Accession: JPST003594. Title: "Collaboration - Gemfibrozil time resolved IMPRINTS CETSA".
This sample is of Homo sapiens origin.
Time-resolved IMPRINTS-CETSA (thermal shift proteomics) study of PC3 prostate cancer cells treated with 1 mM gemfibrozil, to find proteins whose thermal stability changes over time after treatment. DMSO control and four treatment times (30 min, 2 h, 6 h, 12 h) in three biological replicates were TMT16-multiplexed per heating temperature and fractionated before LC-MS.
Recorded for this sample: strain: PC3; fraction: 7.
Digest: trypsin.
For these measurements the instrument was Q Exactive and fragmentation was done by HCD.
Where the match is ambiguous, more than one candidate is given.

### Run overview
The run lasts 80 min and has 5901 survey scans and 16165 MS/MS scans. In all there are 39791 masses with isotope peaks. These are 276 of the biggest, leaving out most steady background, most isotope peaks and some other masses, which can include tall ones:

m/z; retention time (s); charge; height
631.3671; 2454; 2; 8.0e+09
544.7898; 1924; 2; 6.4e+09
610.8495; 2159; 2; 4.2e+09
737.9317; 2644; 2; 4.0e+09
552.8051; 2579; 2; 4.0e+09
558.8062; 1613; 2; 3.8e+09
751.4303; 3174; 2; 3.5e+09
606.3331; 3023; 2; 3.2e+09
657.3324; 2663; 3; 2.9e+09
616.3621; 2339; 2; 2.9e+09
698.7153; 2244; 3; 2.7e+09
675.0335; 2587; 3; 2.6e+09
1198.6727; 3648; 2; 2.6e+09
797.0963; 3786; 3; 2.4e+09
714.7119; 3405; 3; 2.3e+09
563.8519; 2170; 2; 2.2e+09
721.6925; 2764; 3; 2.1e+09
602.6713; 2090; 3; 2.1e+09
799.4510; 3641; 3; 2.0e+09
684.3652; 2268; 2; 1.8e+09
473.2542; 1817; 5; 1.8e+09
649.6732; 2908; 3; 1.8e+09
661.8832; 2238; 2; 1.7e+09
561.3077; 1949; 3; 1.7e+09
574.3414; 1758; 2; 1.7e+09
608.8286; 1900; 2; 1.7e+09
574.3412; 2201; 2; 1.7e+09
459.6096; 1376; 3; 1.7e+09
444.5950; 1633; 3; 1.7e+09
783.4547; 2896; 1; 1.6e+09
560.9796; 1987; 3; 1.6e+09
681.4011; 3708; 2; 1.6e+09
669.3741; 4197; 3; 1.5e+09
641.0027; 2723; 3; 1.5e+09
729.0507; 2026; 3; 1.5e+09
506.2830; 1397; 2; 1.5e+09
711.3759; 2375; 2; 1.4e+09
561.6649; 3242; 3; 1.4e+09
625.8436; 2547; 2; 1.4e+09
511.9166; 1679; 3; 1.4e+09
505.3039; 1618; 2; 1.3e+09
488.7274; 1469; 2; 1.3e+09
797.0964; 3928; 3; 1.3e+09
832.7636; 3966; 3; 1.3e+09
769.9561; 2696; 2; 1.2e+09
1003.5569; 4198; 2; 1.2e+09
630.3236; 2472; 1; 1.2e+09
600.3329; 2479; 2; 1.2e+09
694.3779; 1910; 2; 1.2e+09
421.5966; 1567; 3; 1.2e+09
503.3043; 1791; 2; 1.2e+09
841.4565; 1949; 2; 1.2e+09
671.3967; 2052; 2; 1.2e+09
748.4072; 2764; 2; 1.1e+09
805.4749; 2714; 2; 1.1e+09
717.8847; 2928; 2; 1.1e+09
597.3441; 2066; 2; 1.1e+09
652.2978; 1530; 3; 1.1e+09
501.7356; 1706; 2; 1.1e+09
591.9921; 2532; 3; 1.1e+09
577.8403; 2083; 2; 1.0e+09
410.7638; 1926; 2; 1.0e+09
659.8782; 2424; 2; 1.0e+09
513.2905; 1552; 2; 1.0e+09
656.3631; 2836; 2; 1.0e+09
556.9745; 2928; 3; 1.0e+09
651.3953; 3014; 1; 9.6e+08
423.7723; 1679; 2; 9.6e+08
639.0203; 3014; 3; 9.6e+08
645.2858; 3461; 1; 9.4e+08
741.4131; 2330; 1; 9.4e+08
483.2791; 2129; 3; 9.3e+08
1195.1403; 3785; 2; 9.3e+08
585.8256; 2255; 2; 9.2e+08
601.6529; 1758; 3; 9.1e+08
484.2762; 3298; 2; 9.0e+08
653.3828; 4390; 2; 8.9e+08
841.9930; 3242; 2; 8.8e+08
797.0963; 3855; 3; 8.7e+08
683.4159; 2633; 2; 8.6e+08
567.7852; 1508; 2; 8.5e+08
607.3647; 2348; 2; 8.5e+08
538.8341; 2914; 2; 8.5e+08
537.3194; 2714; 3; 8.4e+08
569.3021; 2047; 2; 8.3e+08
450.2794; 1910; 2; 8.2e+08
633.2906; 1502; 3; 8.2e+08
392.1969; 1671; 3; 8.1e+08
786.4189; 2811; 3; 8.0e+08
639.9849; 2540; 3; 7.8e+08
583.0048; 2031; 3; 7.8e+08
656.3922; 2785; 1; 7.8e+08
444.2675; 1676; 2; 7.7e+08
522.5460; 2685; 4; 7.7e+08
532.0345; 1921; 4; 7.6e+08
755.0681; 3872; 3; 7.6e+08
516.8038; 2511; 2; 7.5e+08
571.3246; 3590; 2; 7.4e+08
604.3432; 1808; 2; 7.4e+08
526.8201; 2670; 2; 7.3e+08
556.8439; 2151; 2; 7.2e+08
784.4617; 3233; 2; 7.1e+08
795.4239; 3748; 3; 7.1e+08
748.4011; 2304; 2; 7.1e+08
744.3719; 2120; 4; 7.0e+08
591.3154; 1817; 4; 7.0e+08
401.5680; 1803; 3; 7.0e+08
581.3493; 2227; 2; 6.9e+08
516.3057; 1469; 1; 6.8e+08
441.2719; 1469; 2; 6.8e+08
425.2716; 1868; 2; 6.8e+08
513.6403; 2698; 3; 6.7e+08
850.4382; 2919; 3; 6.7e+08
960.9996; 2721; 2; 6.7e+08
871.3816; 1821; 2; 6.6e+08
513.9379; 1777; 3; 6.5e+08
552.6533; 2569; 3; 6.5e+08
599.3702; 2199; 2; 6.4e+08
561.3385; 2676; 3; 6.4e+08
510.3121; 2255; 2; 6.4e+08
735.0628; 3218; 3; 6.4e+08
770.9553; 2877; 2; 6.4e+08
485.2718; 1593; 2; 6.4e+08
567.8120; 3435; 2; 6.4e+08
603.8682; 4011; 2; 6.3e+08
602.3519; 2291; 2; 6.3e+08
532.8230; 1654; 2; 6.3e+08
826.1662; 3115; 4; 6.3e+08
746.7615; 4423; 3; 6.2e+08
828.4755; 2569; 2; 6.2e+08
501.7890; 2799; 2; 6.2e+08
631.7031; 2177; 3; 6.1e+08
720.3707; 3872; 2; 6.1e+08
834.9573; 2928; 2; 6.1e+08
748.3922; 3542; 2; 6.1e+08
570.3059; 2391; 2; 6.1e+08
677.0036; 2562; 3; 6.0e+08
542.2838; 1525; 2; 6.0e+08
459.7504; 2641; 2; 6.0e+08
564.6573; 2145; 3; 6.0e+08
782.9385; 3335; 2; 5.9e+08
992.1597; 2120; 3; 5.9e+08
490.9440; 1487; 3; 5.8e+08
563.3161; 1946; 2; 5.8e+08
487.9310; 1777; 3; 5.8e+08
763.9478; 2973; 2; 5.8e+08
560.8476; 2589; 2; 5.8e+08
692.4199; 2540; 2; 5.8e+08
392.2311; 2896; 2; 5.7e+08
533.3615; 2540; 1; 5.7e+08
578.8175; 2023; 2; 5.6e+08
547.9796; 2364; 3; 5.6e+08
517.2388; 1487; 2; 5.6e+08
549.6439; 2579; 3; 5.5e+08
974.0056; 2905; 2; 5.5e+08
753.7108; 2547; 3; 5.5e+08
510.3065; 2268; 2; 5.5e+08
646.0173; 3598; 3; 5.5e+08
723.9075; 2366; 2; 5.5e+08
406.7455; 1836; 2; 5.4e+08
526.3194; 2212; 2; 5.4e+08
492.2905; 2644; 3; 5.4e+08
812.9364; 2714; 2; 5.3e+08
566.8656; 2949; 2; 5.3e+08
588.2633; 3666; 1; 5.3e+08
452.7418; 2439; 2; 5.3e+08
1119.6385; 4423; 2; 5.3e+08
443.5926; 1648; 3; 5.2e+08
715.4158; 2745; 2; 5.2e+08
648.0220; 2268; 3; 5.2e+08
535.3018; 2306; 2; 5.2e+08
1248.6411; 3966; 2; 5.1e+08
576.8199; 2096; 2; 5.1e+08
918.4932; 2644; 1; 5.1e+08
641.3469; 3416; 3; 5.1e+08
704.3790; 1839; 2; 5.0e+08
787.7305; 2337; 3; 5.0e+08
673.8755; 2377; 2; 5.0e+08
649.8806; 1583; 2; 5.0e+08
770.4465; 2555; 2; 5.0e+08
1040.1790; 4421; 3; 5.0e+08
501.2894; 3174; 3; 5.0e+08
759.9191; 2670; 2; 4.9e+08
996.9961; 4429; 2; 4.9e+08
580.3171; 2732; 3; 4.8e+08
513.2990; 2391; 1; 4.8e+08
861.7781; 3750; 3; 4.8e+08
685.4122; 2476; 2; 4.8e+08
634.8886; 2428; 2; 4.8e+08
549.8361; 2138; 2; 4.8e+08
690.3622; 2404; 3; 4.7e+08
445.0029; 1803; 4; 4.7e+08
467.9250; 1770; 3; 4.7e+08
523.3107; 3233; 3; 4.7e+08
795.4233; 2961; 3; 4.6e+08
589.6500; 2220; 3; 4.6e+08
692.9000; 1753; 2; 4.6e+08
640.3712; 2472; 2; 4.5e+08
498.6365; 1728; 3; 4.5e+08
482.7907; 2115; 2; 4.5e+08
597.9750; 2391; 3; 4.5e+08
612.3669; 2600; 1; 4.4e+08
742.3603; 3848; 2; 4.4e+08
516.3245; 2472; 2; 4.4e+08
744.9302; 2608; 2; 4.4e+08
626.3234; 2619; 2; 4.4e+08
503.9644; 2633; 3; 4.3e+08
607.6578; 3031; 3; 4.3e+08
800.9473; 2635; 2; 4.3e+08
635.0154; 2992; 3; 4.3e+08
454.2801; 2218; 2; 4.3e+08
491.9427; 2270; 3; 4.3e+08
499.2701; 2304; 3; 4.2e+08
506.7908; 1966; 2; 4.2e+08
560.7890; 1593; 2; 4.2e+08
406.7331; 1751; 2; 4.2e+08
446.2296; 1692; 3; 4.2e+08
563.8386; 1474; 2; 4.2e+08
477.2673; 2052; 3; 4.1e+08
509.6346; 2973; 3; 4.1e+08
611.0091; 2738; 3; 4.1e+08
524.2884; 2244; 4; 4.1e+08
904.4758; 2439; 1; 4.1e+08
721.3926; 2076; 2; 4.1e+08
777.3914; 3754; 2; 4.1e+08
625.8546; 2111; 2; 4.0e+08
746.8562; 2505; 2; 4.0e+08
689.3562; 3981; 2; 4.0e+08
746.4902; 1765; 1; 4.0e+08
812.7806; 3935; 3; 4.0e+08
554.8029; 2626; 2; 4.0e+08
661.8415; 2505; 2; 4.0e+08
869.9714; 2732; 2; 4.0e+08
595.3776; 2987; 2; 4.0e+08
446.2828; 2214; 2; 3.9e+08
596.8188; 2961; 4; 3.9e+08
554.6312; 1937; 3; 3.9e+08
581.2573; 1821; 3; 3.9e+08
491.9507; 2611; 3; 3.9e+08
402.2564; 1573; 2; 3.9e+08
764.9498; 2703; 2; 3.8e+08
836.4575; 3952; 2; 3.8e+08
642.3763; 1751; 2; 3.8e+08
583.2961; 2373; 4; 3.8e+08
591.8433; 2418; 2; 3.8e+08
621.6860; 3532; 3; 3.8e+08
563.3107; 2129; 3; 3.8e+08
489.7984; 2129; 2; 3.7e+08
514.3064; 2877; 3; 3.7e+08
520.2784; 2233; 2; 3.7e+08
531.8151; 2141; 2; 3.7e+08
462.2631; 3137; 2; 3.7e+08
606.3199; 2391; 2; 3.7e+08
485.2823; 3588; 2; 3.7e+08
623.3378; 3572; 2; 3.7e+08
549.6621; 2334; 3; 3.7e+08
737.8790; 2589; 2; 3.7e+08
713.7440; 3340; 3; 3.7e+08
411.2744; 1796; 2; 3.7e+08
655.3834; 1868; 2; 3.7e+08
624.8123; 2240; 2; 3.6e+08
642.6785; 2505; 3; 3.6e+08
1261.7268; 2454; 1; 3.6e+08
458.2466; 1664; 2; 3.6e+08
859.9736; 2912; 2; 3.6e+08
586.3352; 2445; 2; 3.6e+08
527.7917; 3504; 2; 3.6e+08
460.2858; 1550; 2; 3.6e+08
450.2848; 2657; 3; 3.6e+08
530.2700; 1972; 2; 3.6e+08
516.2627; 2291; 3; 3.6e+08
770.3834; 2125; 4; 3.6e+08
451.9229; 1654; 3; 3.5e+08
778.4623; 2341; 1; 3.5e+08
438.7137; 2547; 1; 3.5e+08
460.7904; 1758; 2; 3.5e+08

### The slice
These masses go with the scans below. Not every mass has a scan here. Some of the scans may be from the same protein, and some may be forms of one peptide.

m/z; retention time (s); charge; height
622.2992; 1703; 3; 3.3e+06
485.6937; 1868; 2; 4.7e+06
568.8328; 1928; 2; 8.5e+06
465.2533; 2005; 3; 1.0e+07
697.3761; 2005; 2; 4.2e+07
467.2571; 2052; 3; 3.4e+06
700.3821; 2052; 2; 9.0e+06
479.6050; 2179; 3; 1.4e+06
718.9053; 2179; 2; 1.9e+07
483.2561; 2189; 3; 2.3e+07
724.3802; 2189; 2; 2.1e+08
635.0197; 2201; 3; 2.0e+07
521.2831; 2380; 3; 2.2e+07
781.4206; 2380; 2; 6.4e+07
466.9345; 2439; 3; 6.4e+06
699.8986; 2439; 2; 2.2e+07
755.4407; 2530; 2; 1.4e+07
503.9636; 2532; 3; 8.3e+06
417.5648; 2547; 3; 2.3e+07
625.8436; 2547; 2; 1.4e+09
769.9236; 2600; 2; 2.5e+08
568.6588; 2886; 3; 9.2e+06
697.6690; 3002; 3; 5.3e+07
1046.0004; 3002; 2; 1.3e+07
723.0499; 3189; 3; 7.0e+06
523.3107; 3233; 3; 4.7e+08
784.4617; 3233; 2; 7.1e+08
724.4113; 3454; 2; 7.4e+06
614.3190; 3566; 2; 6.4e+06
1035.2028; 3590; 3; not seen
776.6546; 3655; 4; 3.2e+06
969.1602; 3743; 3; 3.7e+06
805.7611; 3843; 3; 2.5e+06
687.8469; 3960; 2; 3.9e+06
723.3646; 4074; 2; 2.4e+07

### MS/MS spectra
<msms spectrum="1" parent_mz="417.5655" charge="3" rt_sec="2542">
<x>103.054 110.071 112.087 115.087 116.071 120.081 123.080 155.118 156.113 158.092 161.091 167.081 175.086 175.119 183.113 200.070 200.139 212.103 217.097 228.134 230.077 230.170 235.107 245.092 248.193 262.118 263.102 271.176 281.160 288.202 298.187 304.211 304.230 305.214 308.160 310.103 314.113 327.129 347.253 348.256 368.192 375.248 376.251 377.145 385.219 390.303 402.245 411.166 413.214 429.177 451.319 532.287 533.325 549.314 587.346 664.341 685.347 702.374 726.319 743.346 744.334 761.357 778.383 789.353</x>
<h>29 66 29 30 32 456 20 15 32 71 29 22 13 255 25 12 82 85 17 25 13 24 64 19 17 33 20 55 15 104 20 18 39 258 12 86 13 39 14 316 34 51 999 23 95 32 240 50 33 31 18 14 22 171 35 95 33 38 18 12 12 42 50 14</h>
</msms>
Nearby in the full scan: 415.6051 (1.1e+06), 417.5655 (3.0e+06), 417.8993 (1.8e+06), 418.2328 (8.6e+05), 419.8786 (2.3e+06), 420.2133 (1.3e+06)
Call: (+304.21)-APNDFNLR
Assignment confidence: 99%
From: Glycogen phosphorylase, liver form (PYGL, P06737)
Annotation:
* 376.25 = b1
* 120.08 = imm(F)
* 348.26 = a1
* 305.21 = cleaved tag
* 175.12 = y1
* 402.25 = y3
* 549.31 = y4
* 288.20 = y2
* 664.34 = y5
* 385.22 = y3-NH3
* 212.10 = internal PN
* 200.14 = internal NL-CO
* 158.09 = y1-NH3
* 235.11 = internal DF-CO
* 271.18 = y2-NH3
* 778.38 = y6
* 761.36 = y6-NH3
* 327.13 = internal PND
* 702.37 = b4
* 587.35 = b3
* 262.12 = internal FN
* 685.35 = b4-NH3
* 112.09 = imm(R-NH3)
* 228.13 = internal NL
* 377.15 = internal NDF
* 263.10 = internal DF
* 532.29 = y4-NH3
* 230.08 = internal ND

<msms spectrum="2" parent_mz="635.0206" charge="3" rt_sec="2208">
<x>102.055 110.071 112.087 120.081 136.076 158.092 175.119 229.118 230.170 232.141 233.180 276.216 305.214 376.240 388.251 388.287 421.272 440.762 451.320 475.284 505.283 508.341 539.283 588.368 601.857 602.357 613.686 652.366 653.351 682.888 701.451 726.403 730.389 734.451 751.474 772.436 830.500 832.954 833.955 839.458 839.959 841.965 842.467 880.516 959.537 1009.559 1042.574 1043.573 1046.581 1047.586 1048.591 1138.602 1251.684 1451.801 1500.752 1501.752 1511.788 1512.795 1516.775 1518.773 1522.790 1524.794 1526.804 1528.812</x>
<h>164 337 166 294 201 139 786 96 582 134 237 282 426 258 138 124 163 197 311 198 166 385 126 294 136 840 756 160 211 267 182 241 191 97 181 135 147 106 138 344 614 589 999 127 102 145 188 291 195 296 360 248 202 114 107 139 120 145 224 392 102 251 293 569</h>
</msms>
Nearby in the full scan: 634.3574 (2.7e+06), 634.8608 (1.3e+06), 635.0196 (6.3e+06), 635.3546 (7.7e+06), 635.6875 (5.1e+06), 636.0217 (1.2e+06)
Call: (+304.21)-M(+15.99)SLIEEEGSK(+304.21)R
Assignment confidence: 99%
From: Glycogen phosphorylase, liver form (PYGL, P06737)
Annotation:
* 175.12 = y1
* 613.69 = prec-CH4SO+++
* 305.21 = cleaved tag
* 588.37 = b3-CH4SO
* 682.89 = y9++
* 376.24 = y4++
* 1138.60 = y7
* 726.40 = y10++
* 1251.68 = y8
* 475.28 = b2-CH4SO
* 440.76 = y5++
* 701.45 = b4-CH4SO
* 751.47 = y4
* 112.09 = imm(R-NH3)
* 505.28 = y6++
* 102.06 = imm(E)
* 652.37 = b3
* 830.50 = b5-CH4SO
* 1009.56 = y6
* 158.09 = y1-NH3
* 880.52 = y5
* 539.28 = b2
* 1451.80 = y10
* 959.54 = b6-CH4SO
* 734.45 = y4-NH3

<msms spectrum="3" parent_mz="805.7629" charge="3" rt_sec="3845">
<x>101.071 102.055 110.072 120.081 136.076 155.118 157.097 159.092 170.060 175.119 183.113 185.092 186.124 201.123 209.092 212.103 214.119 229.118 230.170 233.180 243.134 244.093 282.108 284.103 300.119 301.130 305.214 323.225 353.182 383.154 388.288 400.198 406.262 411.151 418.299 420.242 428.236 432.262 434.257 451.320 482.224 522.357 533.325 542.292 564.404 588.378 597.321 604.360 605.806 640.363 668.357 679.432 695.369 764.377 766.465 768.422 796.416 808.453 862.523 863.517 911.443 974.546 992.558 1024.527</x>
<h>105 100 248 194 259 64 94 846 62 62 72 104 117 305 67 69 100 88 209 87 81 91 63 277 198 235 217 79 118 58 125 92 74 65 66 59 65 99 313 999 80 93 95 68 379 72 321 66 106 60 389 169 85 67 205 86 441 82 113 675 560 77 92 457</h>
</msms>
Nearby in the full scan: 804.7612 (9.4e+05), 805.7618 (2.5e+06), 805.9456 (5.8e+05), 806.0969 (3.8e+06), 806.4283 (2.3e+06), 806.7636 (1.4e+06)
Call: (+304.21)-EYAQN(+0.98)IWNVEPSDLK(+304.21)
Assignment confidence: 99%
From: Glycogen phosphorylase, liver form (PYGL, P06737)
Annotation:
* 451.32 = y1
* 159.09 = imm(W)
* 863.52 = y5
* 911.44 = b5
* 1024.53 = b6
* 796.42 = b4
* 668.36 = b3
* 564.40 = y2
* 597.32 = b2
* 434.26 = b1
* 201.12 = internal N(+0.98)I-CO
* 136.08 = imm(Y)
* 301.13 = internal WN
* 305.21 = cleaved tag
* 766.47 = y4
* 300.12 = internal PSD
* 679.43 = y3
* 186.12 = internal NV-CO
* 101.07 = imm(Q)
* 185.09 = internal PS
* 102.06 = imm(E)
* 214.12 = internal NV
* 432.26 = y5++
* 157.10 = internal PS-CO
* 992.56 = y6
* 400.20 = internal WNV
* 244.09 = internal QN(+0.98)
* 229.12 = internal N(+0.98)I
* 768.42 = a4
* 974.55 = y6-H2O
* 406.26 = a1
* 282.11 = internal PSD-H2O
* 640.36 = a3

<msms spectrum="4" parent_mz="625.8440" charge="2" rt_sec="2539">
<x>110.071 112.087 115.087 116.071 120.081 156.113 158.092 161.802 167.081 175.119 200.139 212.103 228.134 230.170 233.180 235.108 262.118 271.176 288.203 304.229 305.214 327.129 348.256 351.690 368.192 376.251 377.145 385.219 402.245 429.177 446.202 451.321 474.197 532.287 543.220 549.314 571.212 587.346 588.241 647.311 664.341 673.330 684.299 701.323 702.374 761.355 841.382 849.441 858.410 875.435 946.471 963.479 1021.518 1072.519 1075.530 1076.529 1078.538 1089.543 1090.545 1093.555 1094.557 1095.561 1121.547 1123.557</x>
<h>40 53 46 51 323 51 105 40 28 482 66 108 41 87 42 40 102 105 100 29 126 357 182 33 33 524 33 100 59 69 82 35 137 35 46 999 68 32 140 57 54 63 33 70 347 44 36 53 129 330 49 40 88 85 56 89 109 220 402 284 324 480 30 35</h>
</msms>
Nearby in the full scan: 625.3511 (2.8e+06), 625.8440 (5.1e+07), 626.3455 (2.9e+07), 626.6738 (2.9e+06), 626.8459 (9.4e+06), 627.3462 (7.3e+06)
The same neutral mass as scan 1, at another charge and at about the same time. The peaks in common include scan 1's b1, b3, b4, y1, y2, y3, y4 and y5.
Call: (+304.21)-APNDFNLR
Assignment confidence: 99%
From: Glycogen phosphorylase, liver form (PYGL, P06737)
Annotation:
* 549.31 = y4
* 376.25 = b1
* 175.12 = y1
* 327.13 = internal PND
* 702.37 = b4
* 875.44 = y7
* 120.08 = imm(F)
* 348.26 = a1
* 588.24 = internal PNDFN
* 474.20 = internal PNDF
* 858.41 = y7-NH3
* 305.21 = cleaved tag
* 212.10 = internal PN
* 158.09 = y1-NH3
* 271.18 = y2-NH3
* 262.12 = internal FN
* 385.22 = y3-NH3
* 288.20 = y2
* 701.32 = internal PNDFNL
* 200.14 = internal NL-CO
* 402.25 = y3
* 647.31 = y5-NH3
* 664.34 = y5
* 849.44 = b5
* 112.09 = imm(R-NH3)
* 761.36 = y6-NH3
* 228.13 = internal NL
* 963.48 = b6
* 532.29 = y4-NH3
* 377.15 = internal NDF
* 587.35 = b3

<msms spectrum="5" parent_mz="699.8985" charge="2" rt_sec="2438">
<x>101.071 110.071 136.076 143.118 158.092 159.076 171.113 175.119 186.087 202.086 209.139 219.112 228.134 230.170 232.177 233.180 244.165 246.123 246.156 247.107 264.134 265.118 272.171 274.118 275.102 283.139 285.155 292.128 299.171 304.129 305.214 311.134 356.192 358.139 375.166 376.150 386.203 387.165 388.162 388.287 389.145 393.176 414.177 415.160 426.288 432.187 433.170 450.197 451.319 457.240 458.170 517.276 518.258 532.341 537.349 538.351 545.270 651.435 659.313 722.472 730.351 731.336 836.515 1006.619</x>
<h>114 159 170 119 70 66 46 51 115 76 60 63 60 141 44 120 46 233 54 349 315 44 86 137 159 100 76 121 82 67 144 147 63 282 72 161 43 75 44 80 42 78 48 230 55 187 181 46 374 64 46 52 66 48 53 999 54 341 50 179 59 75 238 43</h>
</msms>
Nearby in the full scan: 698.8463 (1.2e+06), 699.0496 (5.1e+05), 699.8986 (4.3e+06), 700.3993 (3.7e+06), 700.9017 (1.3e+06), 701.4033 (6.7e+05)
Call: QYTGINAISK(+304.21)
Assignment confidence: 99%
From: Actin-related protein 3 (ACTR3, P61158)
Annotation:
* 538.35 = y2
* 451.32 = y1
* 247.11 = internal YT-H2O
* 651.44 = y3
* 264.13 = a2
* 836.52 = y5
* 432.19 = b4-H2O
* 433.17 = b4-NH3
* 722.47 = y4
* 136.08 = imm(Y)
* 376.15 = b3-NH3
* 275.10 = b2-NH3
* 305.21 = cleaved tag
* 274.12 = b2-H2O
* 292.13 = b2
* 143.12 = internal GI-CO
* 186.09 = internal NA
* 101.07 = a1
* 299.17 = internal INA
* 393.18 = b3
* 285.16 = internal GIN
* 731.34 = b7-NH3
* 375.17 = b3-H2O
* 158.09 = internal NA-CO
* 159.08 = internal TG
* 356.19 = internal GINA
* 228.13 = internal IN
* 730.35 = b7-H2O
* 545.27 = b5-H2O
* 659.31 = b6-H2O
* 171.11 = internal GI
* 450.20 = b4
* 265.12 = internal YT
* 386.20 = internal TGIN
* 1006.62 = y7

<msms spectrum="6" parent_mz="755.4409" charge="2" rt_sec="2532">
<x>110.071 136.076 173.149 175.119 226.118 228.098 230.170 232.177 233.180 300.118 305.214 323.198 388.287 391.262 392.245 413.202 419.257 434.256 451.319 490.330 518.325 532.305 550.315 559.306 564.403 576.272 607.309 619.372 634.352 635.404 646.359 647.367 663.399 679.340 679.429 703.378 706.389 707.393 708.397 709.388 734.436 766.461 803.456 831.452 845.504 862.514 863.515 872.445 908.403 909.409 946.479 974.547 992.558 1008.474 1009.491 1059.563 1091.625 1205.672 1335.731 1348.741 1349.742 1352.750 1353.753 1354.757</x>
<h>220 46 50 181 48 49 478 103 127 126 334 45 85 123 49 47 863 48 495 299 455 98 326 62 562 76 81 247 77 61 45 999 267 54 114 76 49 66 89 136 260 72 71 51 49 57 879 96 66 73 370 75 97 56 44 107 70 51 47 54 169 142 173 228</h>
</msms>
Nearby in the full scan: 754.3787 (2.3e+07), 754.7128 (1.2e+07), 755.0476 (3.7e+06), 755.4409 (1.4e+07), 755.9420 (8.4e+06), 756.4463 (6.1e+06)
Compared with scan 3, this peptide measures about 905.40 Da lighter. The peaks in common include that scan's y1, y2, y3, y4, y5 and y6.
Call: (+304.21)-NVEPSDLK(+304.21)
Assignment confidence: 99%
From: Glycogen phosphorylase, liver form (PYGL, P06737)
Annotation:
* 647.37 = b3
* 863.52 = y5
* 419.26 = b1
* 564.40 = y2
* 451.32 = y1
* 518.33 = b2
* 946.48 = b6
* 305.21 = cleaved tag
* 490.33 = a2
* 619.37 = a3
* 300.12 = internal PSD
* 391.26 = a1
* 679.43 = y3
* 1059.56 = b7
* 992.56 = y6
* 974.55 = y6-H2O
* 766.46 = y4
* 803.46 = a5
* 1091.63 = y7
* 831.45 = b5
* 845.50 = y5-H2O
* 413.20 = internal VEPS

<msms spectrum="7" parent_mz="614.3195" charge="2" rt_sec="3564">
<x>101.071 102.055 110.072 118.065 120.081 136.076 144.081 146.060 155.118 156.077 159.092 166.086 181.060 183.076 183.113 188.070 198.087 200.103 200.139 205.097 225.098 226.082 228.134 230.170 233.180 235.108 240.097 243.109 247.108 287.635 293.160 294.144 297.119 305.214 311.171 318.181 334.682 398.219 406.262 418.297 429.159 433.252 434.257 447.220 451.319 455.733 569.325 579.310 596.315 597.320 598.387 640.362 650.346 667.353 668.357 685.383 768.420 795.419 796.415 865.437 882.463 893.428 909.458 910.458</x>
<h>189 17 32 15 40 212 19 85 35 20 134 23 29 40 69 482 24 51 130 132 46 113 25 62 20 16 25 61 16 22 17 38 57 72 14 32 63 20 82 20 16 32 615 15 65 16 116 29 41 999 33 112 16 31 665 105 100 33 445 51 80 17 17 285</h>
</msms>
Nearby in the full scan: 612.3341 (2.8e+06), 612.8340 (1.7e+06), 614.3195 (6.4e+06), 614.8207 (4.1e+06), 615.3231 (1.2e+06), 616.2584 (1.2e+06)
Relative to scan 3, the neutral mass is about 1187.64 Da lighter. Recurring here: that scan's b1, b2, b3 and b4.
Call: (+304.21)-EYAQNIW
Assignment confidence: 99%
From: Glycogen phosphorylase, liver form (PYGL, P06737)
Annotation:
* 597.32 = b2
* 668.36 = b3
* 434.26 = b1
* 796.42 = b4
* 910.46 = b5
* 136.08 = imm(Y)
* 101.07 = imm(Q)
* 159.09 = imm(W)
* 205.10 = y1
* 200.14 = internal NI-CO
* 569.33 = a2
* 640.36 = a3
* 768.42 = a4
* 406.26 = a1
* 882.46 = a5
* 305.21 = cleaved tag
* 243.11 = internal QN
* 200.10 = internal AQ
* 318.18 = y2
* 579.31 = b2-H2O
* 228.13 = internal NI
* 893.43 = b5-NH3
* 102.06 = imm(E)
* 235.11 = internal YA
* 650.35 = b3-H2O

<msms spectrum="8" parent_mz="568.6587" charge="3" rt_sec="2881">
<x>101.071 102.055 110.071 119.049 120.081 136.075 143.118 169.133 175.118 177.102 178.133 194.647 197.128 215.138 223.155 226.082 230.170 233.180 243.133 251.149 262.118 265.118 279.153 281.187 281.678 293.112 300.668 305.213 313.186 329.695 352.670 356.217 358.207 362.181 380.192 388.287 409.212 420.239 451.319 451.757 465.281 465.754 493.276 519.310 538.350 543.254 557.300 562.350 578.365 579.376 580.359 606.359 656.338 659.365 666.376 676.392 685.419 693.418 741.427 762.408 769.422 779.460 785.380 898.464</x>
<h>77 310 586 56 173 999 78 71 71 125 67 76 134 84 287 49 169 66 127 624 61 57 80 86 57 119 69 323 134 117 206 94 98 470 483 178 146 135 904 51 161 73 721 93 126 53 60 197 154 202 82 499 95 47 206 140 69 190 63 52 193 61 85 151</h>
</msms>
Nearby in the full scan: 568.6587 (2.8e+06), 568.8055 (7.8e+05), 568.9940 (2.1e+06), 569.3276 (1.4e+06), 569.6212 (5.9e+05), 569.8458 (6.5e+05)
Call: HLEIIYEINQK(+304.21)
Assignment confidence: 99%
From: Glycogen phosphorylase, liver form (PYGL, P06737)
Annotation:
* 136.08 = imm(Y)
* 451.32 = y1
* 493.28 = b4
* 251.15 = b2
* 110.07 = imm(H)
* 606.36 = b5
* 380.19 = b3
* 362.18 = b3-H2O
* 305.21 = cleaved tag
* 102.06 = imm(E)
* 223.16 = a2
* 579.38 = y2
* 562.35 = y2-NH3
* 769.42 = b6
* 693.42 = y3
* 465.28 = a4
* 578.37 = a5
* 898.46 = b7
* 676.39 = y3-NH3
* 243.13 = internal LE
* 293.11 = internal YE
* 356.22 = internal LEI
* 215.14 = internal LE-CO
* 101.07 = imm(Q)
* 741.43 = a6
* 281.68 = y2-NH3++
* 265.12 = internal YE-CO

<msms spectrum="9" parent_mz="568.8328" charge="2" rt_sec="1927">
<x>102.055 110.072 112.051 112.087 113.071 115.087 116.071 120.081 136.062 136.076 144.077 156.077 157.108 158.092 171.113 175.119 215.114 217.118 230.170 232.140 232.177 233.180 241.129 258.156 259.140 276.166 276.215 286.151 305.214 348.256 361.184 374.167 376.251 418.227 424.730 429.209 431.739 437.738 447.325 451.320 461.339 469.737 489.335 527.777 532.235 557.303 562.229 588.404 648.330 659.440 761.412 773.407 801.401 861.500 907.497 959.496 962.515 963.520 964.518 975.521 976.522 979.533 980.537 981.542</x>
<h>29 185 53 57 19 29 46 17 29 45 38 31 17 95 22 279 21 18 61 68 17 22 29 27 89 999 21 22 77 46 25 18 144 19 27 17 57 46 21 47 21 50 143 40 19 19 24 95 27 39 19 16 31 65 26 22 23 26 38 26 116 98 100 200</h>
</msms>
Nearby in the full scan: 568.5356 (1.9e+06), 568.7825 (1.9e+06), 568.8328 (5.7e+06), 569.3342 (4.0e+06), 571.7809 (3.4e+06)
Call: (+304.21)-AIVASDTR
Assignment confidence: 99%
From: Proteasome subunit beta type-1 (PSMB1, P20618)
Annotation:
* 276.17 = y2
* 175.12 = y1
* 376.25 = b1
* 489.34 = b2
* 588.40 = b3
* 158.09 = y1-NH3
* 259.14 = y2-NH3
* 305.21 = cleaved tag
* 861.50 = b6
* 112.09 = imm(R-NH3)
* 348.26 = a1
* 659.44 = b4
* 258.16 = y2-H2O
* 648.33 = y6
* 171.11 = internal VA
* 461.34 = a2
* 532.24 = y5-NH3
* 761.41 = y7
* 374.17 = y3-NH3
* 157.11 = y1-H2O

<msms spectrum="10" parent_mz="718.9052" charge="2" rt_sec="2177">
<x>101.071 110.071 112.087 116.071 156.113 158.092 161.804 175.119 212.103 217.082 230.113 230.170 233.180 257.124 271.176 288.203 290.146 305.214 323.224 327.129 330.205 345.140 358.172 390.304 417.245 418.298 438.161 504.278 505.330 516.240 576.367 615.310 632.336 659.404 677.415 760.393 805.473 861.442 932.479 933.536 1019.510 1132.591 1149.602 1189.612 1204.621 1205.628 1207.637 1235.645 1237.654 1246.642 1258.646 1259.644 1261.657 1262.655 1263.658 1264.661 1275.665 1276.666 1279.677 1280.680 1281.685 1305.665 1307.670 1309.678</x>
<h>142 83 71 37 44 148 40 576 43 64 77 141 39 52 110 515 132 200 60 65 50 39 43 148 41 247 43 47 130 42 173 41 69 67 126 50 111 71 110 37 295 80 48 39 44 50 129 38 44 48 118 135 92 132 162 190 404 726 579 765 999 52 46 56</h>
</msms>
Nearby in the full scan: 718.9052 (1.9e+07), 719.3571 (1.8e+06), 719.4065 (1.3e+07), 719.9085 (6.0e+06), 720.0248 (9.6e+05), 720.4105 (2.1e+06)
Call: (+304.21)-LSATQQSELR
Assignment confidence: 99%
From: Rho guanine nucleotide exchange factor 5 (ARHGEF5, Q12774) (or a close relative)
Annotation:
* 175.12 = y1
* 288.20 = y2
* 1019.51 = y9
* 418.30 = b1
* 305.21 = cleaved tag
* 576.37 = b3
* 158.09 = y1-NH3
* 390.30 = a1
* 101.07 = imm(Q)
* 505.33 = b2
* 677.42 = b4
* 805.47 = b5
* 271.18 = y2-NH3
* 932.48 = y8
* 112.09 = imm(R-NH3)
* 861.44 = y7
* 632.34 = y5
* 659.40 = b4-H2O
* 327.13 = internal QSE-H2O
* 760.39 = y6
* 1149.60 = b8
* 504.28 = y4
* 358.17 = internal TQQ
* 417.25 = y3
* 615.31 = y5-NH3
* 345.14 = internal QSE
* 933.54 = b6

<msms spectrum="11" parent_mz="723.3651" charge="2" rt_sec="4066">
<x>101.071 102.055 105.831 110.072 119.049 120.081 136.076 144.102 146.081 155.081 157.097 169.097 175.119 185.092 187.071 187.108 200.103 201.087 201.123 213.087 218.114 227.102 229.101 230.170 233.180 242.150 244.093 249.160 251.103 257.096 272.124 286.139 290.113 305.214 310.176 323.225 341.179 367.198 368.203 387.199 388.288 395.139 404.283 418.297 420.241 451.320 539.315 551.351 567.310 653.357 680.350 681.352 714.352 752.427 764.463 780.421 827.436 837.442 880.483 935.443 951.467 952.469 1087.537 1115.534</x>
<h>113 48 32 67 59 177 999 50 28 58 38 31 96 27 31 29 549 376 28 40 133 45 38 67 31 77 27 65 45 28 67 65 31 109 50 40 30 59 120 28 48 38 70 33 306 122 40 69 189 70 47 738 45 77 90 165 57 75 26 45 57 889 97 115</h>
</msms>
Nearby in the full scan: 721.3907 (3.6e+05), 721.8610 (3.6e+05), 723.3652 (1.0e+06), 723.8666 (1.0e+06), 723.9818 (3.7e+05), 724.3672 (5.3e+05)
Call: (+304.21)-DFNVGDYIQA
Assignment confidence: 99%
From: Glycogen phosphorylase, liver form (PYGL, P06737)
Annotation:
* 136.08 = imm(Y)
* 952.47 = b6
* 681.35 = b3
* 200.10 = y2-H2O
* 201.09 = y2-NH3
* 420.24 = b1
* 567.31 = b2
* 120.08 = imm(F)
* 780.42 = b4
* 218.11 = y2
* 1115.53 = b7
* 101.07 = imm(Q)
* 305.21 = cleaved tag
* 1087.54 = a7
* 752.43 = a4
* 242.15 = internal IQ
* 837.44 = b5
* 653.36 = a3
* 272.12 = internal VGD
* 935.44 = b6-NH3
* 539.32 = a2
* 157.10 = internal VG

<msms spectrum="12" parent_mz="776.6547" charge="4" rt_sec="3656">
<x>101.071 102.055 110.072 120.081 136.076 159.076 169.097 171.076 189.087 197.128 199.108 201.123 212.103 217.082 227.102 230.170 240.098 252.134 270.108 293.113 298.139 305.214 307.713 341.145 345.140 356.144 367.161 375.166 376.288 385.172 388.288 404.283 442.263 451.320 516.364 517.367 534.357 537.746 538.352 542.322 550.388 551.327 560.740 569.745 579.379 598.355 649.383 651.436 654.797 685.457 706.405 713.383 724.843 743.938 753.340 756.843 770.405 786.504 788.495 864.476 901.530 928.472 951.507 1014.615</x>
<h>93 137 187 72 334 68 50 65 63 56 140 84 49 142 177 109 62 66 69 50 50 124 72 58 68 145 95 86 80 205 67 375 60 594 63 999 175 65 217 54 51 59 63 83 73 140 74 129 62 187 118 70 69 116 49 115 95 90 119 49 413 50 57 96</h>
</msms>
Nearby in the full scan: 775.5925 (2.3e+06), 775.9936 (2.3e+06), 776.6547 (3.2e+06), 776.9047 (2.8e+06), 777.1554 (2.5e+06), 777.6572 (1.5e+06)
Call: (+304.21)-VIPATDLSEQISTAGTEASGTGN(+0.98)M(+15.99)K(+304.21)
Assignment confidence: 90%
From: Glycogen phosphorylase, liver form (PYGL, P06737)
Annotation:
* 517.37 = b2
* 451.32 = y1
* 901.53 = b6
* 404.28 = b1
* 385.17 = internal PATD
* 685.46 = b4
* 534.36 = y2-CH4SO
* 598.36 = y2
* 102.06 = imm(E)
* 305.21 = cleaved tag
* 706.41 = y4-CH4SO
* 1014.62 = b7
* 770.41 = y4
* 101.07 = imm(Q)
* 786.50 = b5
* 376.29 = a1
* 649.38 = y3-CH4SO
* 713.38 = y3
* 345.14 = internal SEQ
* 951.51 = y7-CH4SO
* 928.47 = y6
* 864.48 = y6-CH4SO

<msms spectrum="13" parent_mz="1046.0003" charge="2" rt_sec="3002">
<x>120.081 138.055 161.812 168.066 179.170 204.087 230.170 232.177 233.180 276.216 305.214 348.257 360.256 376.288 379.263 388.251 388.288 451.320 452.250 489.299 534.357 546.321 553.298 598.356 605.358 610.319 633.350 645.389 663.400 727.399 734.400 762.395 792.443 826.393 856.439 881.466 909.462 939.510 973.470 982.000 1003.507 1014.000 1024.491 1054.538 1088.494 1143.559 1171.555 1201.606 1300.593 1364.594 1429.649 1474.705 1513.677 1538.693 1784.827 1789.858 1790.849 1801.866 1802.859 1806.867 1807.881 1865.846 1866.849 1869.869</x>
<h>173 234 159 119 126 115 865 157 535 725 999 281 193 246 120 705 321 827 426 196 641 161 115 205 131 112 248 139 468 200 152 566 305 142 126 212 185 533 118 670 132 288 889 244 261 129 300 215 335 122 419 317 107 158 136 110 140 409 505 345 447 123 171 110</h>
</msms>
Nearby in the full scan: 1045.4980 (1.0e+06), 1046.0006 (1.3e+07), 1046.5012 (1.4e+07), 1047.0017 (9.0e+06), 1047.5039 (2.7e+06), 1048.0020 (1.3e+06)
Call: (+304.21)-M(+15.99)TGSEFDFEEM(+15.99)K(+304.21)
Assignment confidence: 99%
From: Rab GDP dissociation inhibitor beta (GDI2, P50395)
Annotation:
* 305.21 = cleaved tag
* 1024.49 = b7-CH4SO
* 451.32 = y1
* 534.36 = y2-CH4SO
* 762.40 = b5-CH4SO
* 939.51 = y5-CH4SO
* 663.40 = y3-CH4SO
* 452.25 = b1
* 1429.65 = b10-CH4SO
* 1300.59 = b9-CH4SO
* 1474.71 = y10-CH4SO
* 792.44 = y4-CH4SO
* 1171.56 = b8-CH4SO
* 1014.00 = prec-CH4SO++
* 1088.49 = b7
* 633.35 = b4-CH4SO
* 1054.54 = y6-CH4SO
* 1201.61 = y7-CH4SO
* 598.36 = y2
* 727.40 = y3
* 489.30 = b2-CH4SO
* 909.46 = b6-CH4SO
* 120.08 = imm(F)
* 546.32 = b3-CH4SO
* 1538.69 = y10
* 826.39 = b5
* 1003.51 = y5
* 856.44 = y4
* 1364.59 = b9
* 973.47 = b6
* 553.30 = b2
* 610.32 = b3

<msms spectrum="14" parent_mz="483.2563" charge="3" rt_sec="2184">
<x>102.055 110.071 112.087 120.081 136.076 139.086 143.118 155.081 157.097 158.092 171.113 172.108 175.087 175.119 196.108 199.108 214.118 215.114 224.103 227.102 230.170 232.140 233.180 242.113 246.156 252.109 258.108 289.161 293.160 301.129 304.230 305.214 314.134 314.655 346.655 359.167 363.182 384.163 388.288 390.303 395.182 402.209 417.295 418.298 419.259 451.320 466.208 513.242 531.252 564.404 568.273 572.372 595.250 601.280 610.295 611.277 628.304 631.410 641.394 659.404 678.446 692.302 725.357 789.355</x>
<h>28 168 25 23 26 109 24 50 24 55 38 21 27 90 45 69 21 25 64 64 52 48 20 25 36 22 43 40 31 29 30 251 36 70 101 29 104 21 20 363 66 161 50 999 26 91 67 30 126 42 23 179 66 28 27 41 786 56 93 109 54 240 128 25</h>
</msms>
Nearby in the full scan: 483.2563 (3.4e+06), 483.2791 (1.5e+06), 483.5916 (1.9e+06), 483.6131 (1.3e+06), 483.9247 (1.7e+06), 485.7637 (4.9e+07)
Call: (+304.21)-IPGSPPESM(+15.99)GR
Assignment confidence: 99%
From: Rab GDP dissociation inhibitor beta (GDI2, P50395)
Annotation:
* 418.30 = b1
* 628.30 = y6-CH4SO
* 390.30 = a1
* 305.21 = cleaved tag
* 692.30 = y6
* 572.37 = b3
* 402.21 = y4-CH4SO
* 725.36 = y7-CH4SO
* 531.25 = y5-CH4SO
* 659.40 = b4
* 363.18 = y7-CH4SO++
* 346.66 = y6++
* 641.39 = b4-H2O
* 175.12 = y1
* 314.66 = y6-CH4SO++
* 199.11 = internal PE-CO
* 466.21 = y4
* 595.25 = y5
* 395.18 = y7++
* 224.10 = internal PGS-H2O
* 227.10 = internal PE
* 631.41 = a4
* 158.09 = y1-NH3
* 155.08 = internal PG
* 232.14 = y2
* 314.13 = internal PES
* 102.06 = imm(E)
* 215.11 = y2-NH3
* 789.36 = y7
* 112.09 = imm(R-NH3)
* 242.11 = internal PGS

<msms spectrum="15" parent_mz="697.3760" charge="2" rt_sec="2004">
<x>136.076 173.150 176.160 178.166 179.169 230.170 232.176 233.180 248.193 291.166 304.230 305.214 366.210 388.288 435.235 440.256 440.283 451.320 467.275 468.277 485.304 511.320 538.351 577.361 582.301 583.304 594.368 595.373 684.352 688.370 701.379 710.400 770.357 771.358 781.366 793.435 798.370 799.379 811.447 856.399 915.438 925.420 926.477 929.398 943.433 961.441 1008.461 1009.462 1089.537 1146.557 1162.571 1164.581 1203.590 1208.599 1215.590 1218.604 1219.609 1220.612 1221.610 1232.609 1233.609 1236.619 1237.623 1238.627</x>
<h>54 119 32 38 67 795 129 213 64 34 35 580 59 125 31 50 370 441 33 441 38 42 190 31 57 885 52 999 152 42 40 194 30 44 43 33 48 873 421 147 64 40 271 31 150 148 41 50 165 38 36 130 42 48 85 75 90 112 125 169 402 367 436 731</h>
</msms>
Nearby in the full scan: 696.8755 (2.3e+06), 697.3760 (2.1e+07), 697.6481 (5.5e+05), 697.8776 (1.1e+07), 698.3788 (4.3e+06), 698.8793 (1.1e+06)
Call: (+304.21)-YDTDGSK(+304.21)
Assignment confidence: 99%
From: Actin-related protein 3 (ACTR3, P61158)
Annotation:
* 595.37 = y3
* 583.30 = b2
* 799.38 = b4
* 305.21 = cleaved tag
* 451.32 = y1
* 468.28 = b1
* 811.45 = y5
* 440.28 = a1
* 926.48 = y6
* 710.40 = y4
* 538.35 = y2
* 684.35 = b3
* 943.43 = b6
* 856.40 = b5
* 915.44 = a6
* 136.08 = imm(Y)
* 781.37 = b4-H2O
* 688.37 = prec-H2O++
* 925.42 = b6-H2O
* 793.44 = y5-H2O
* 577.36 = y3-H2O

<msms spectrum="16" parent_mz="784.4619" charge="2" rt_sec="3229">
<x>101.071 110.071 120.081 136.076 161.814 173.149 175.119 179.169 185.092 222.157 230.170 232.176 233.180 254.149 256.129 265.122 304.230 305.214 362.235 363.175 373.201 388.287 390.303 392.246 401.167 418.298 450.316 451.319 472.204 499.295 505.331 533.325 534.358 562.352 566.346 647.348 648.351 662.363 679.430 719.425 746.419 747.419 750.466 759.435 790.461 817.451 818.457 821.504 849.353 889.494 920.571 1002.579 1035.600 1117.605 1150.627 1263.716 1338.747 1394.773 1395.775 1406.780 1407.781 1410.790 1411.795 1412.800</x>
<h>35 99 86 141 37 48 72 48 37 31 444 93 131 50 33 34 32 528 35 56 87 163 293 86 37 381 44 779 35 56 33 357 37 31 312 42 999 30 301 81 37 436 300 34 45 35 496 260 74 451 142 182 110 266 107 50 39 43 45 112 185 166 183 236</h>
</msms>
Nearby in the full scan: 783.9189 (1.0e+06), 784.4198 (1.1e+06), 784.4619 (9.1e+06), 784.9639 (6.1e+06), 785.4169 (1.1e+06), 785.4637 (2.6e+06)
Call: (+304.21)-IDDVAALDK(+304.21)
Assignment confidence: 99%
From: Glycogen phosphorylase, liver form (PYGL, P06737)
Annotation:
* 648.35 = b3
* 451.32 = y1
* 305.21 = cleaved tag
* 818.46 = b5
* 889.49 = b6
* 747.42 = b4
* 418.30 = b1
* 533.33 = b2
* 566.35 = y2
* 679.43 = y3
* 750.47 = y4
* 390.30 = a1
* 1117.61 = b8
* 821.50 = y5
* 1002.58 = b7
* 920.57 = y6
* 1035.60 = y7
* 1150.63 = y8
* 719.43 = a4
* 790.46 = a5
* 401.17 = internal DDVA
* 505.33 = a2

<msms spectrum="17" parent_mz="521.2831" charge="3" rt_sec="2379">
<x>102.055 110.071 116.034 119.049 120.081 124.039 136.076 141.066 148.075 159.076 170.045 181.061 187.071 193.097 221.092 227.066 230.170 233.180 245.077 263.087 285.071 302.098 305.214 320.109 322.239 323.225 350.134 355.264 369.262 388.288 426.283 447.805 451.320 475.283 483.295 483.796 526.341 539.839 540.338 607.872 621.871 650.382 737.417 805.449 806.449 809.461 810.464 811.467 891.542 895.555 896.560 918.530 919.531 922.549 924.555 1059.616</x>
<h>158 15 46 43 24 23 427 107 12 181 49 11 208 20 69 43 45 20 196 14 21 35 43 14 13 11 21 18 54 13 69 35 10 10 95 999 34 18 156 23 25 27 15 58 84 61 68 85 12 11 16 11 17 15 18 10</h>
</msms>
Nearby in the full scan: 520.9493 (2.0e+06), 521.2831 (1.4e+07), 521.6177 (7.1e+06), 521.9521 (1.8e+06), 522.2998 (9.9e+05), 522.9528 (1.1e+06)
Call: (+304.21)-K(+304.21)NDIYGED
Assignment confidence: 99%
From: Rab GDP dissociation inhibitor beta (GDI2, P50395)
Annotation:
* 483.80 = b3++
* 136.08 = imm(Y)
* 187.07 = internal GE
* 245.08 = y2-H2O
* 159.08 = internal GE-CO
* 102.06 = imm(E)
* 540.34 = b4++
* 426.28 = b2++
* 221.09 = internal YG
* 369.26 = b1++
* 116.03 = y1-H2O
* 305.21 = cleaved tag
* 302.10 = y3-H2O
* 650.38 = b6++
* 621.87 = b5++
* 350.13 = internal YGE
* 193.10 = internal YG-CO
* 320.11 = y3
* 263.09 = y2
* 475.28 = b3-NH3++

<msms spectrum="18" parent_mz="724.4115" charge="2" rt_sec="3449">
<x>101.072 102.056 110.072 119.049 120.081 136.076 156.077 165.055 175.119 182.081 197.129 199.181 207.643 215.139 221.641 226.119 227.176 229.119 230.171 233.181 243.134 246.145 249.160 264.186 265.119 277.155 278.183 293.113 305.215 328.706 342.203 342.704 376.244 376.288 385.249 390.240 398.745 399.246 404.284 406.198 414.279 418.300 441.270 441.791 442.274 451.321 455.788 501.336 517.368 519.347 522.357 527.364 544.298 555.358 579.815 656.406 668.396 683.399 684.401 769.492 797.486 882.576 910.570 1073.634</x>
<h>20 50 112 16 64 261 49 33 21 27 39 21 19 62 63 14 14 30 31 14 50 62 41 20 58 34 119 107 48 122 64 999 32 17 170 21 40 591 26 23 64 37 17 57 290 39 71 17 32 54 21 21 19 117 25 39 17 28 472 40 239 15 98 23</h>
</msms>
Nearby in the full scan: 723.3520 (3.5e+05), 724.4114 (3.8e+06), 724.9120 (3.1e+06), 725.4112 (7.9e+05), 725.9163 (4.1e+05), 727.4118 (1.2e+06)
Call: (+304.21)-HLEIIYEIN
Assignment confidence: 99%
From: Glycogen phosphorylase, liver form (PYGL, P06737)
Annotation:
* 399.25 = b4++
* 684.40 = b3
* 442.27 = b1
* 136.08 = imm(Y)
* 797.49 = b4
* 555.36 = b2
* 110.07 = imm(H)
* 293.11 = internal YE
* 910.57 = b5
* 455.79 = b5++
* 414.28 = a1
* 246.15 = y2
* 215.14 = internal LE-CO
* 265.12 = internal YE-CO
* 243.13 = internal LE
* 102.06 = imm(E)
* 305.22 = cleaved tag
* 249.16 = internal IY-CO
* 769.49 = a4
* 656.41 = a3
* 277.16 = internal IY
* 229.12 = y2-NH3
* 1073.63 = b6
* 406.20 = internal IYE
* 390.24 = b4-H2O++
* 199.18 = internal II-CO
* 527.36 = a2
* 882.58 = a5
* 227.18 = internal II

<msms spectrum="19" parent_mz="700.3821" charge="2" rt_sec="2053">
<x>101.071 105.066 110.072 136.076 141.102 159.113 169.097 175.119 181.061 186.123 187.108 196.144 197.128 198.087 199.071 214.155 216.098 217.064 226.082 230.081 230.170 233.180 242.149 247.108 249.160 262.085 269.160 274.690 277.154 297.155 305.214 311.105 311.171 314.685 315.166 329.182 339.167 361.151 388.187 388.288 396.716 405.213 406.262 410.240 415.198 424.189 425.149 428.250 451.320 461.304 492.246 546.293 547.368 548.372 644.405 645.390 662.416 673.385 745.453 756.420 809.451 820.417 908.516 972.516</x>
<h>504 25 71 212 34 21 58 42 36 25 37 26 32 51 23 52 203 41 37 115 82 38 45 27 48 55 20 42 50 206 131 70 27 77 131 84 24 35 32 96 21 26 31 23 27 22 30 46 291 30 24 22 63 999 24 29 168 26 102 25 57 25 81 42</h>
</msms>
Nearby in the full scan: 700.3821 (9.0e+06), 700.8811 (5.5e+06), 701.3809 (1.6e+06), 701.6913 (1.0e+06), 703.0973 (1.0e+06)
Call: VSQLYM(+15.99)NPK(+304.21)
Assignment confidence: 99%
From: Glycogen phosphorylase, liver form (PYGL, P06737)
Annotation:
* 548.37 = y2
* 101.07 = imm(Q)
* 451.32 = y1
* 136.08 = imm(Y)
* 297.16 = b3-H2O
* 216.10 = internal SQ
* 662.42 = y3
* 305.21 = cleaved tag
* 315.17 = b3
* 745.45 = y4-CH4SO
* 329.18 = internal SQL
* 908.52 = y5-CH4SO
* 311.11 = internal YM(+15.99)
* 169.10 = b2-H2O
* 809.45 = y4
* 262.09 = internal M(+15.99)N
* 214.16 = internal QL-CO
* 198.09 = internal SQ-H2O
* 277.15 = internal LY
* 249.16 = internal LY-CO
* 428.25 = b4
* 242.15 = internal QL
* 972.52 = y5
* 187.11 = b2
* 425.15 = internal YM(+15.99)N
* 645.39 = y3-NH3
* 311.17 = internal SQL-H2O
* 405.21 = internal QLY
* 492.25 = internal SQLY
* 644.41 = y3-H2O
* 410.24 = b4-H2O
* 424.19 = internal LYM(+15.99)
* 159.11 = a2
* 396.72 = y4-NH3++

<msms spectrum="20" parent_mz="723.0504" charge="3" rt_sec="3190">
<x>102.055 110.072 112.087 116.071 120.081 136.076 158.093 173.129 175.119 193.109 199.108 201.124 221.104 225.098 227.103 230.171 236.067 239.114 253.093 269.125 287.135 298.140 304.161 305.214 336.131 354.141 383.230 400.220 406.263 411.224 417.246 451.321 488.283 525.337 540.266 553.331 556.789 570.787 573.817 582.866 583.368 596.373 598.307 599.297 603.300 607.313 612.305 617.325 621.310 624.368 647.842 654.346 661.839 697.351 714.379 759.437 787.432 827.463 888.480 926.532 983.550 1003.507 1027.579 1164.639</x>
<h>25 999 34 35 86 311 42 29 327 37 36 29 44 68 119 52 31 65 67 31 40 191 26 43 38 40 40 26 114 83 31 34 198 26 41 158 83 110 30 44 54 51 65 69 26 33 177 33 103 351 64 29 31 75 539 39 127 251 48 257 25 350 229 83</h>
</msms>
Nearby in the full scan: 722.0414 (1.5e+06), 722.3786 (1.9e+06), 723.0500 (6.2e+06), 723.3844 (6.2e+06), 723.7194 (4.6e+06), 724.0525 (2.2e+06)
Call: (+304.21)-TFAYTN(+0.98)HTVLPEALER
Assignment confidence: 99%
From: Glycogen phosphorylase, liver form (PYGL, P06737)
Annotation:
* 110.07 = imm(H)
* 714.38 = y6
* 624.37 = b3
* 1003.51 = b6
* 175.12 = y1
* 136.08 = imm(Y)
* 926.53 = y8
* 827.46 = y7
* 1027.58 = y9
* 488.28 = y4
* 298.14 = internal PEA
* 612.31 = b8-H2O++
* 553.33 = b2
* 787.43 = b4
* 227.10 = internal PE
* 406.26 = b1
* 570.79 = b7++
* 621.31 = b8++
* 120.08 = imm(F)
* 1164.64 = y10
* 411.22 = internal LPEA
* 697.35 = y6-NH3
* 225.10 = internal N(+0.98)H-CO
* 253.09 = internal N(+0.98)H
* 239.11 = internal HT
* 596.37 = a3
* 888.48 = b5
* 221.10 = internal HT-H2O
* 305.21 = cleaved tag
* 158.09 = y1-NH3
* 540.27 = internal PEALE
* 354.14 = internal TN(+0.98)H
* 287.14 = y2-NH3
* 759.44 = a4
* 336.13 = internal TN(+0.98)H-H2O
* 199.11 = internal PE-CO
* 112.09 = imm(R-NH3)
* 617.33 = y5
* 417.25 = y3
* 661.84 = b9-H2O++
* 573.82 = y10-H2O++
* 173.13 = internal TV-CO
* 201.12 = internal TV
* 304.16 = y2
* 525.34 = a2
* 400.22 = y3-NH3
* 102.06 = imm(E)

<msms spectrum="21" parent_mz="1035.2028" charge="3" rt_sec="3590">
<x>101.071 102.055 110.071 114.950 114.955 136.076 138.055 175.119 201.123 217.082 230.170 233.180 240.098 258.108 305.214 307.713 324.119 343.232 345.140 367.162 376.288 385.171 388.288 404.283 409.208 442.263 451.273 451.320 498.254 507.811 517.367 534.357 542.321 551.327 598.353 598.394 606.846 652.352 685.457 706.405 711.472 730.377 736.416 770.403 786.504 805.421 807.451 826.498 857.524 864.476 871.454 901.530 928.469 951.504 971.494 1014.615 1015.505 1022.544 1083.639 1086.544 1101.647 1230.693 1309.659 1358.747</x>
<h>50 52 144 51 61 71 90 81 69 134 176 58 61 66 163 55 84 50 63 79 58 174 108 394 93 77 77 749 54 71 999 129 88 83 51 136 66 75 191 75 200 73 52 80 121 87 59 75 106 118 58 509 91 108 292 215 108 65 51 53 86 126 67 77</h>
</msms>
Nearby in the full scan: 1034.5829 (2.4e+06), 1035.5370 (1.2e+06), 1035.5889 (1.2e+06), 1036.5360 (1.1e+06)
Same neutral mass as scan 12, in a different charge state. Recurring here: that scan's b4, b5, b6, b7, y1, y2, y4 and y6.
Call: (+304.21)-VIPATDLSEQISTAGTEASGTGN(+0.98)M(+15.99)K(+304.21)
Assignment confidence: 95%
From: Glycogen phosphorylase, liver form (PYGL, P06737)
Annotation:
* 517.37 = b2
* 451.32 = y1
* 901.53 = b6
* 404.28 = b1
* 1014.62 = b7
* 685.46 = b4
* 385.17 = internal PATD
* 305.21 = cleaved tag
* 217.08 = internal TD
* 534.36 = y2-CH4SO
* 1230.69 = b9
* 786.50 = b5
* 864.48 = y6-CH4SO
* 1015.51 = y7
* 951.50 = y7-CH4SO
* 928.47 = y6
* 1101.65 = b8
* 770.40 = y4
* 1358.75 = b10
* 706.41 = y4-CH4SO
* 201.12 = internal LS
* 1309.66 = y11-CH4SO
* 258.11 = internal EQ
* 1022.54 = y8-CH4SO
* 345.14 = internal SEQ
* 240.10 = internal EQ-H2O
* 807.45 = y5-CH4SO
* 871.45 = y5
* 376.29 = a1
* 498.25 = internal PATDL
* 1086.54 = y8
* 102.06 = imm(E)
* 1083.64 = b8-H2O
* 598.35 = y2
* 101.07 = imm(Q)

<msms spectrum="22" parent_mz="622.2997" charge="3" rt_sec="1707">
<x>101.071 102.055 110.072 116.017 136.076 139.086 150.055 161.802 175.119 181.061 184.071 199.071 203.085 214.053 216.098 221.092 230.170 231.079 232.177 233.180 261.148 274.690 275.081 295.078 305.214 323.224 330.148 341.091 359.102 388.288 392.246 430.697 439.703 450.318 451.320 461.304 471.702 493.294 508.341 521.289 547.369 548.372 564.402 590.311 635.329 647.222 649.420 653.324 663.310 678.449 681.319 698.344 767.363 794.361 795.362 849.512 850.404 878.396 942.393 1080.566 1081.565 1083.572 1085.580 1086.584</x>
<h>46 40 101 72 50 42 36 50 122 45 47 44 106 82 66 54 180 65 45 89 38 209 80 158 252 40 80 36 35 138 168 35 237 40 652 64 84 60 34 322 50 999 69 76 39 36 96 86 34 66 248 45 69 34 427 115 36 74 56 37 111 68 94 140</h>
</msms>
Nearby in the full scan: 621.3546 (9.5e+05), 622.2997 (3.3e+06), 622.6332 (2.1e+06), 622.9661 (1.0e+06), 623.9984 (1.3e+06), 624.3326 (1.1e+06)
Call: (+304.21)-SEC(+57.02)NM(+15.99)C(+57.02)NTPK(+304.21)
Assignment confidence: 99%
From: Zinc finger Ran-binding domain-containing protein 2 (ZRANB2, O95218)
Annotation:
* 548.37 = y2
* 451.32 = y1
* 795.36 = b4
* 521.29 = b2
* 305.21 = cleaved tag
* 681.32 = b3
* 274.69 = y2++
* 392.25 = b1
* 649.42 = y3
* 653.32 = a3
* 275.08 = internal C(+57.02)N
* 878.40 = b5-CH4SO
* 767.36 = a4
* 216.10 = internal NT
* 493.29 = a2
* 942.39 = b5
* 102.06 = imm(E)
* 663.31 = b3-H2O

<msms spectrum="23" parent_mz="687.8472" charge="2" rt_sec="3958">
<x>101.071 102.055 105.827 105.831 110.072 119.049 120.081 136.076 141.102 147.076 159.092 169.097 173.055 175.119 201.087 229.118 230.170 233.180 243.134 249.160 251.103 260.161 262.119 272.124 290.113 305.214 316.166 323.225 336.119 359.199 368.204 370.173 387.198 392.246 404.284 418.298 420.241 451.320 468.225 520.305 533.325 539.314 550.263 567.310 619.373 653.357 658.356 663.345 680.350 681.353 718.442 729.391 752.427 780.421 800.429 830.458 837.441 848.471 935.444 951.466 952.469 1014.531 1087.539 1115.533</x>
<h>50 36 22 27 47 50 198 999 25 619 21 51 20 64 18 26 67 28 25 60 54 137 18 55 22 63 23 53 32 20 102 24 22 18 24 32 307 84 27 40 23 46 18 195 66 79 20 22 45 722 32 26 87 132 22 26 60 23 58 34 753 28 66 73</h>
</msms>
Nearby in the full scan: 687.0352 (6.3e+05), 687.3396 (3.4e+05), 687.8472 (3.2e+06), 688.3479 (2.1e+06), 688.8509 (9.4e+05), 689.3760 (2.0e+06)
Compared with scan 11, this peptide measures about 71.04 Da lighter. The peaks in common include that scan's b1, b2, b3, b4, b5, b6 and b7. Moved by the same mass: that scan's y2 to 147.08 (y1 here).
Call: (+304.21)-DFNVGDYIQ
Assignment confidence: 99%
From: Glycogen phosphorylase, liver form (PYGL, P06737)
Annotation:
* 136.08 = imm(Y)
* 952.47 = b6
* 681.35 = b3
* 147.08 = y1
* 420.24 = b1
* 120.08 = imm(F)
* 567.31 = b2
* 260.16 = y2
* 780.42 = b4
* 752.43 = a4
* 653.36 = a3
* 1115.53 = b7
* 1087.54 = a7
* 305.21 = cleaved tag
* 837.44 = b5
* 935.44 = b6-NH3
* 272.12 = internal VGD
* 101.07 = imm(Q)
* 539.31 = a2
* 336.12 = internal GDY
* 243.13 = y2-NH3
* 663.35 = b3-H2O
* 173.06 = internal GD
* 262.12 = internal FN
* 392.25 = a1

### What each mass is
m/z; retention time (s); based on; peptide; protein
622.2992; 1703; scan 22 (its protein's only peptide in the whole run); (+304.21)-SEC(+57.02)NM(+15.99)C(+57.02)NTPK(+304.21); ZRANB2 (rests on one peptide)
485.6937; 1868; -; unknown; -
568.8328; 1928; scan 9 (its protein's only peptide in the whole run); (+304.21)-AIVASDTR; PSMB1 (rests on one peptide)
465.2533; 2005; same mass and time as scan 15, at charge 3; (+304.21)-YDTDGSK(+304.21); ACTR3
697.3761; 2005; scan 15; (+304.21)-YDTDGSK(+304.21); ACTR3
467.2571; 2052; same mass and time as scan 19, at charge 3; VSQLYM(+15.99)NPK(+304.21); PYGL
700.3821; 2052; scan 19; VSQLYM(+15.99)NPK(+304.21); PYGL
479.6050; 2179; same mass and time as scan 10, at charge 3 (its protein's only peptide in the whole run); (+304.21)-LSATQQSELR; ARHGEF5 (or a close relative) (rests on one peptide)
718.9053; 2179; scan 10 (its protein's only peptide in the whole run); (+304.21)-LSATQQSELR; ARHGEF5 (or a close relative) (rests on one peptide)
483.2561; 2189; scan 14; (+304.21)-IPGSPPESM(+15.99)GR; GDI2
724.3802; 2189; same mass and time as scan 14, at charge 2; (+304.21)-IPGSPPESM(+15.99)GR; GDI2
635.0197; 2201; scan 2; (+304.21)-M(+15.99)SLIEEEGSK(+304.21)R; PYGL
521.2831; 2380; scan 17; (+304.21)-K(+304.21)NDIYGED; GDI2
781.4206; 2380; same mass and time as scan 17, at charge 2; (+304.21)-K(+304.21)NDIYGED; GDI2
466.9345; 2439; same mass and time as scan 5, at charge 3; QYTGINAISK(+304.21); ACTR3
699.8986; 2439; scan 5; QYTGINAISK(+304.21); ACTR3
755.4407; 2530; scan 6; (+304.21)-NVEPSDLK(+304.21); PYGL
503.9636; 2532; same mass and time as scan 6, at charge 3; (+304.21)-NVEPSDLK(+304.21); PYGL
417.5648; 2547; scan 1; (+304.21)-APNDFNLR; PYGL
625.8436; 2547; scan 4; (+304.21)-APNDFNLR; PYGL
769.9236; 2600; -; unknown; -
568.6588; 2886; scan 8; HLEIIYEINQK(+304.21); PYGL
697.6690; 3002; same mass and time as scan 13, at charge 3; (+304.21)-M(+15.99)TGSEFDFEEM(+15.99)K(+304.21); GDI2
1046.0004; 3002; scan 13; (+304.21)-M(+15.99)TGSEFDFEEM(+15.99)K(+304.21); GDI2
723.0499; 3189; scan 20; (+304.21)-TFAYTN(+0.98)HTVLPEALER; PYGL
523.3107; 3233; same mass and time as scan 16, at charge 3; (+304.21)-IDDVAALDK(+304.21); PYGL
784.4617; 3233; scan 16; (+304.21)-IDDVAALDK(+304.21); PYGL
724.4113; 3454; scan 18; (+304.21)-HLEIIYEIN; PYGL
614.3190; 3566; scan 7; (+304.21)-EYAQNIW; PYGL
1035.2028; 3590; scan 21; (+304.21)-VIPATDLSEQISTAGTEASGTGN(+0.98)M(+15.99)K(+304.21); PYGL
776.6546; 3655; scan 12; (+304.21)-VIPATDLSEQISTAGTEASGTGN(+0.98)M(+15.99)K(+304.21); PYGL
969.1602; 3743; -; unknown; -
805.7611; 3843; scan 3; (+304.21)-EYAQN(+0.98)IWNVEPSDLK(+304.21); PYGL
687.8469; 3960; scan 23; (+304.21)-DFNVGDYIQ; PYGL
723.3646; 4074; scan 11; (+304.21)-DFNVGDYIQA; PYGL

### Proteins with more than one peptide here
- Scans 1, 2, 3, 4, 6, 7, 8, 11, 12, 16, 18, 19, 20, 21 and 23: 13 peptides of Glycogen phosphorylase, liver form (PYGL, P06737). These scans cover residues 249-266, 372-387, 400-410, 429-439, 657-681, 716-724, 788-796 and 820-834 of its 847 residues.
- Scans 5 and 15: 2 peptides of Actin-related protein 3 (ACTR3, P61158). These scans cover residues 245-251 and 255-264 of its 418 residues.
- Scans 13, 14 and 17: 3 peptides of Rab GDP dissociation inhibitor beta (GDI2, P50395). These scans cover residues 58-68, 424-435 and 438-445 of its 445 residues.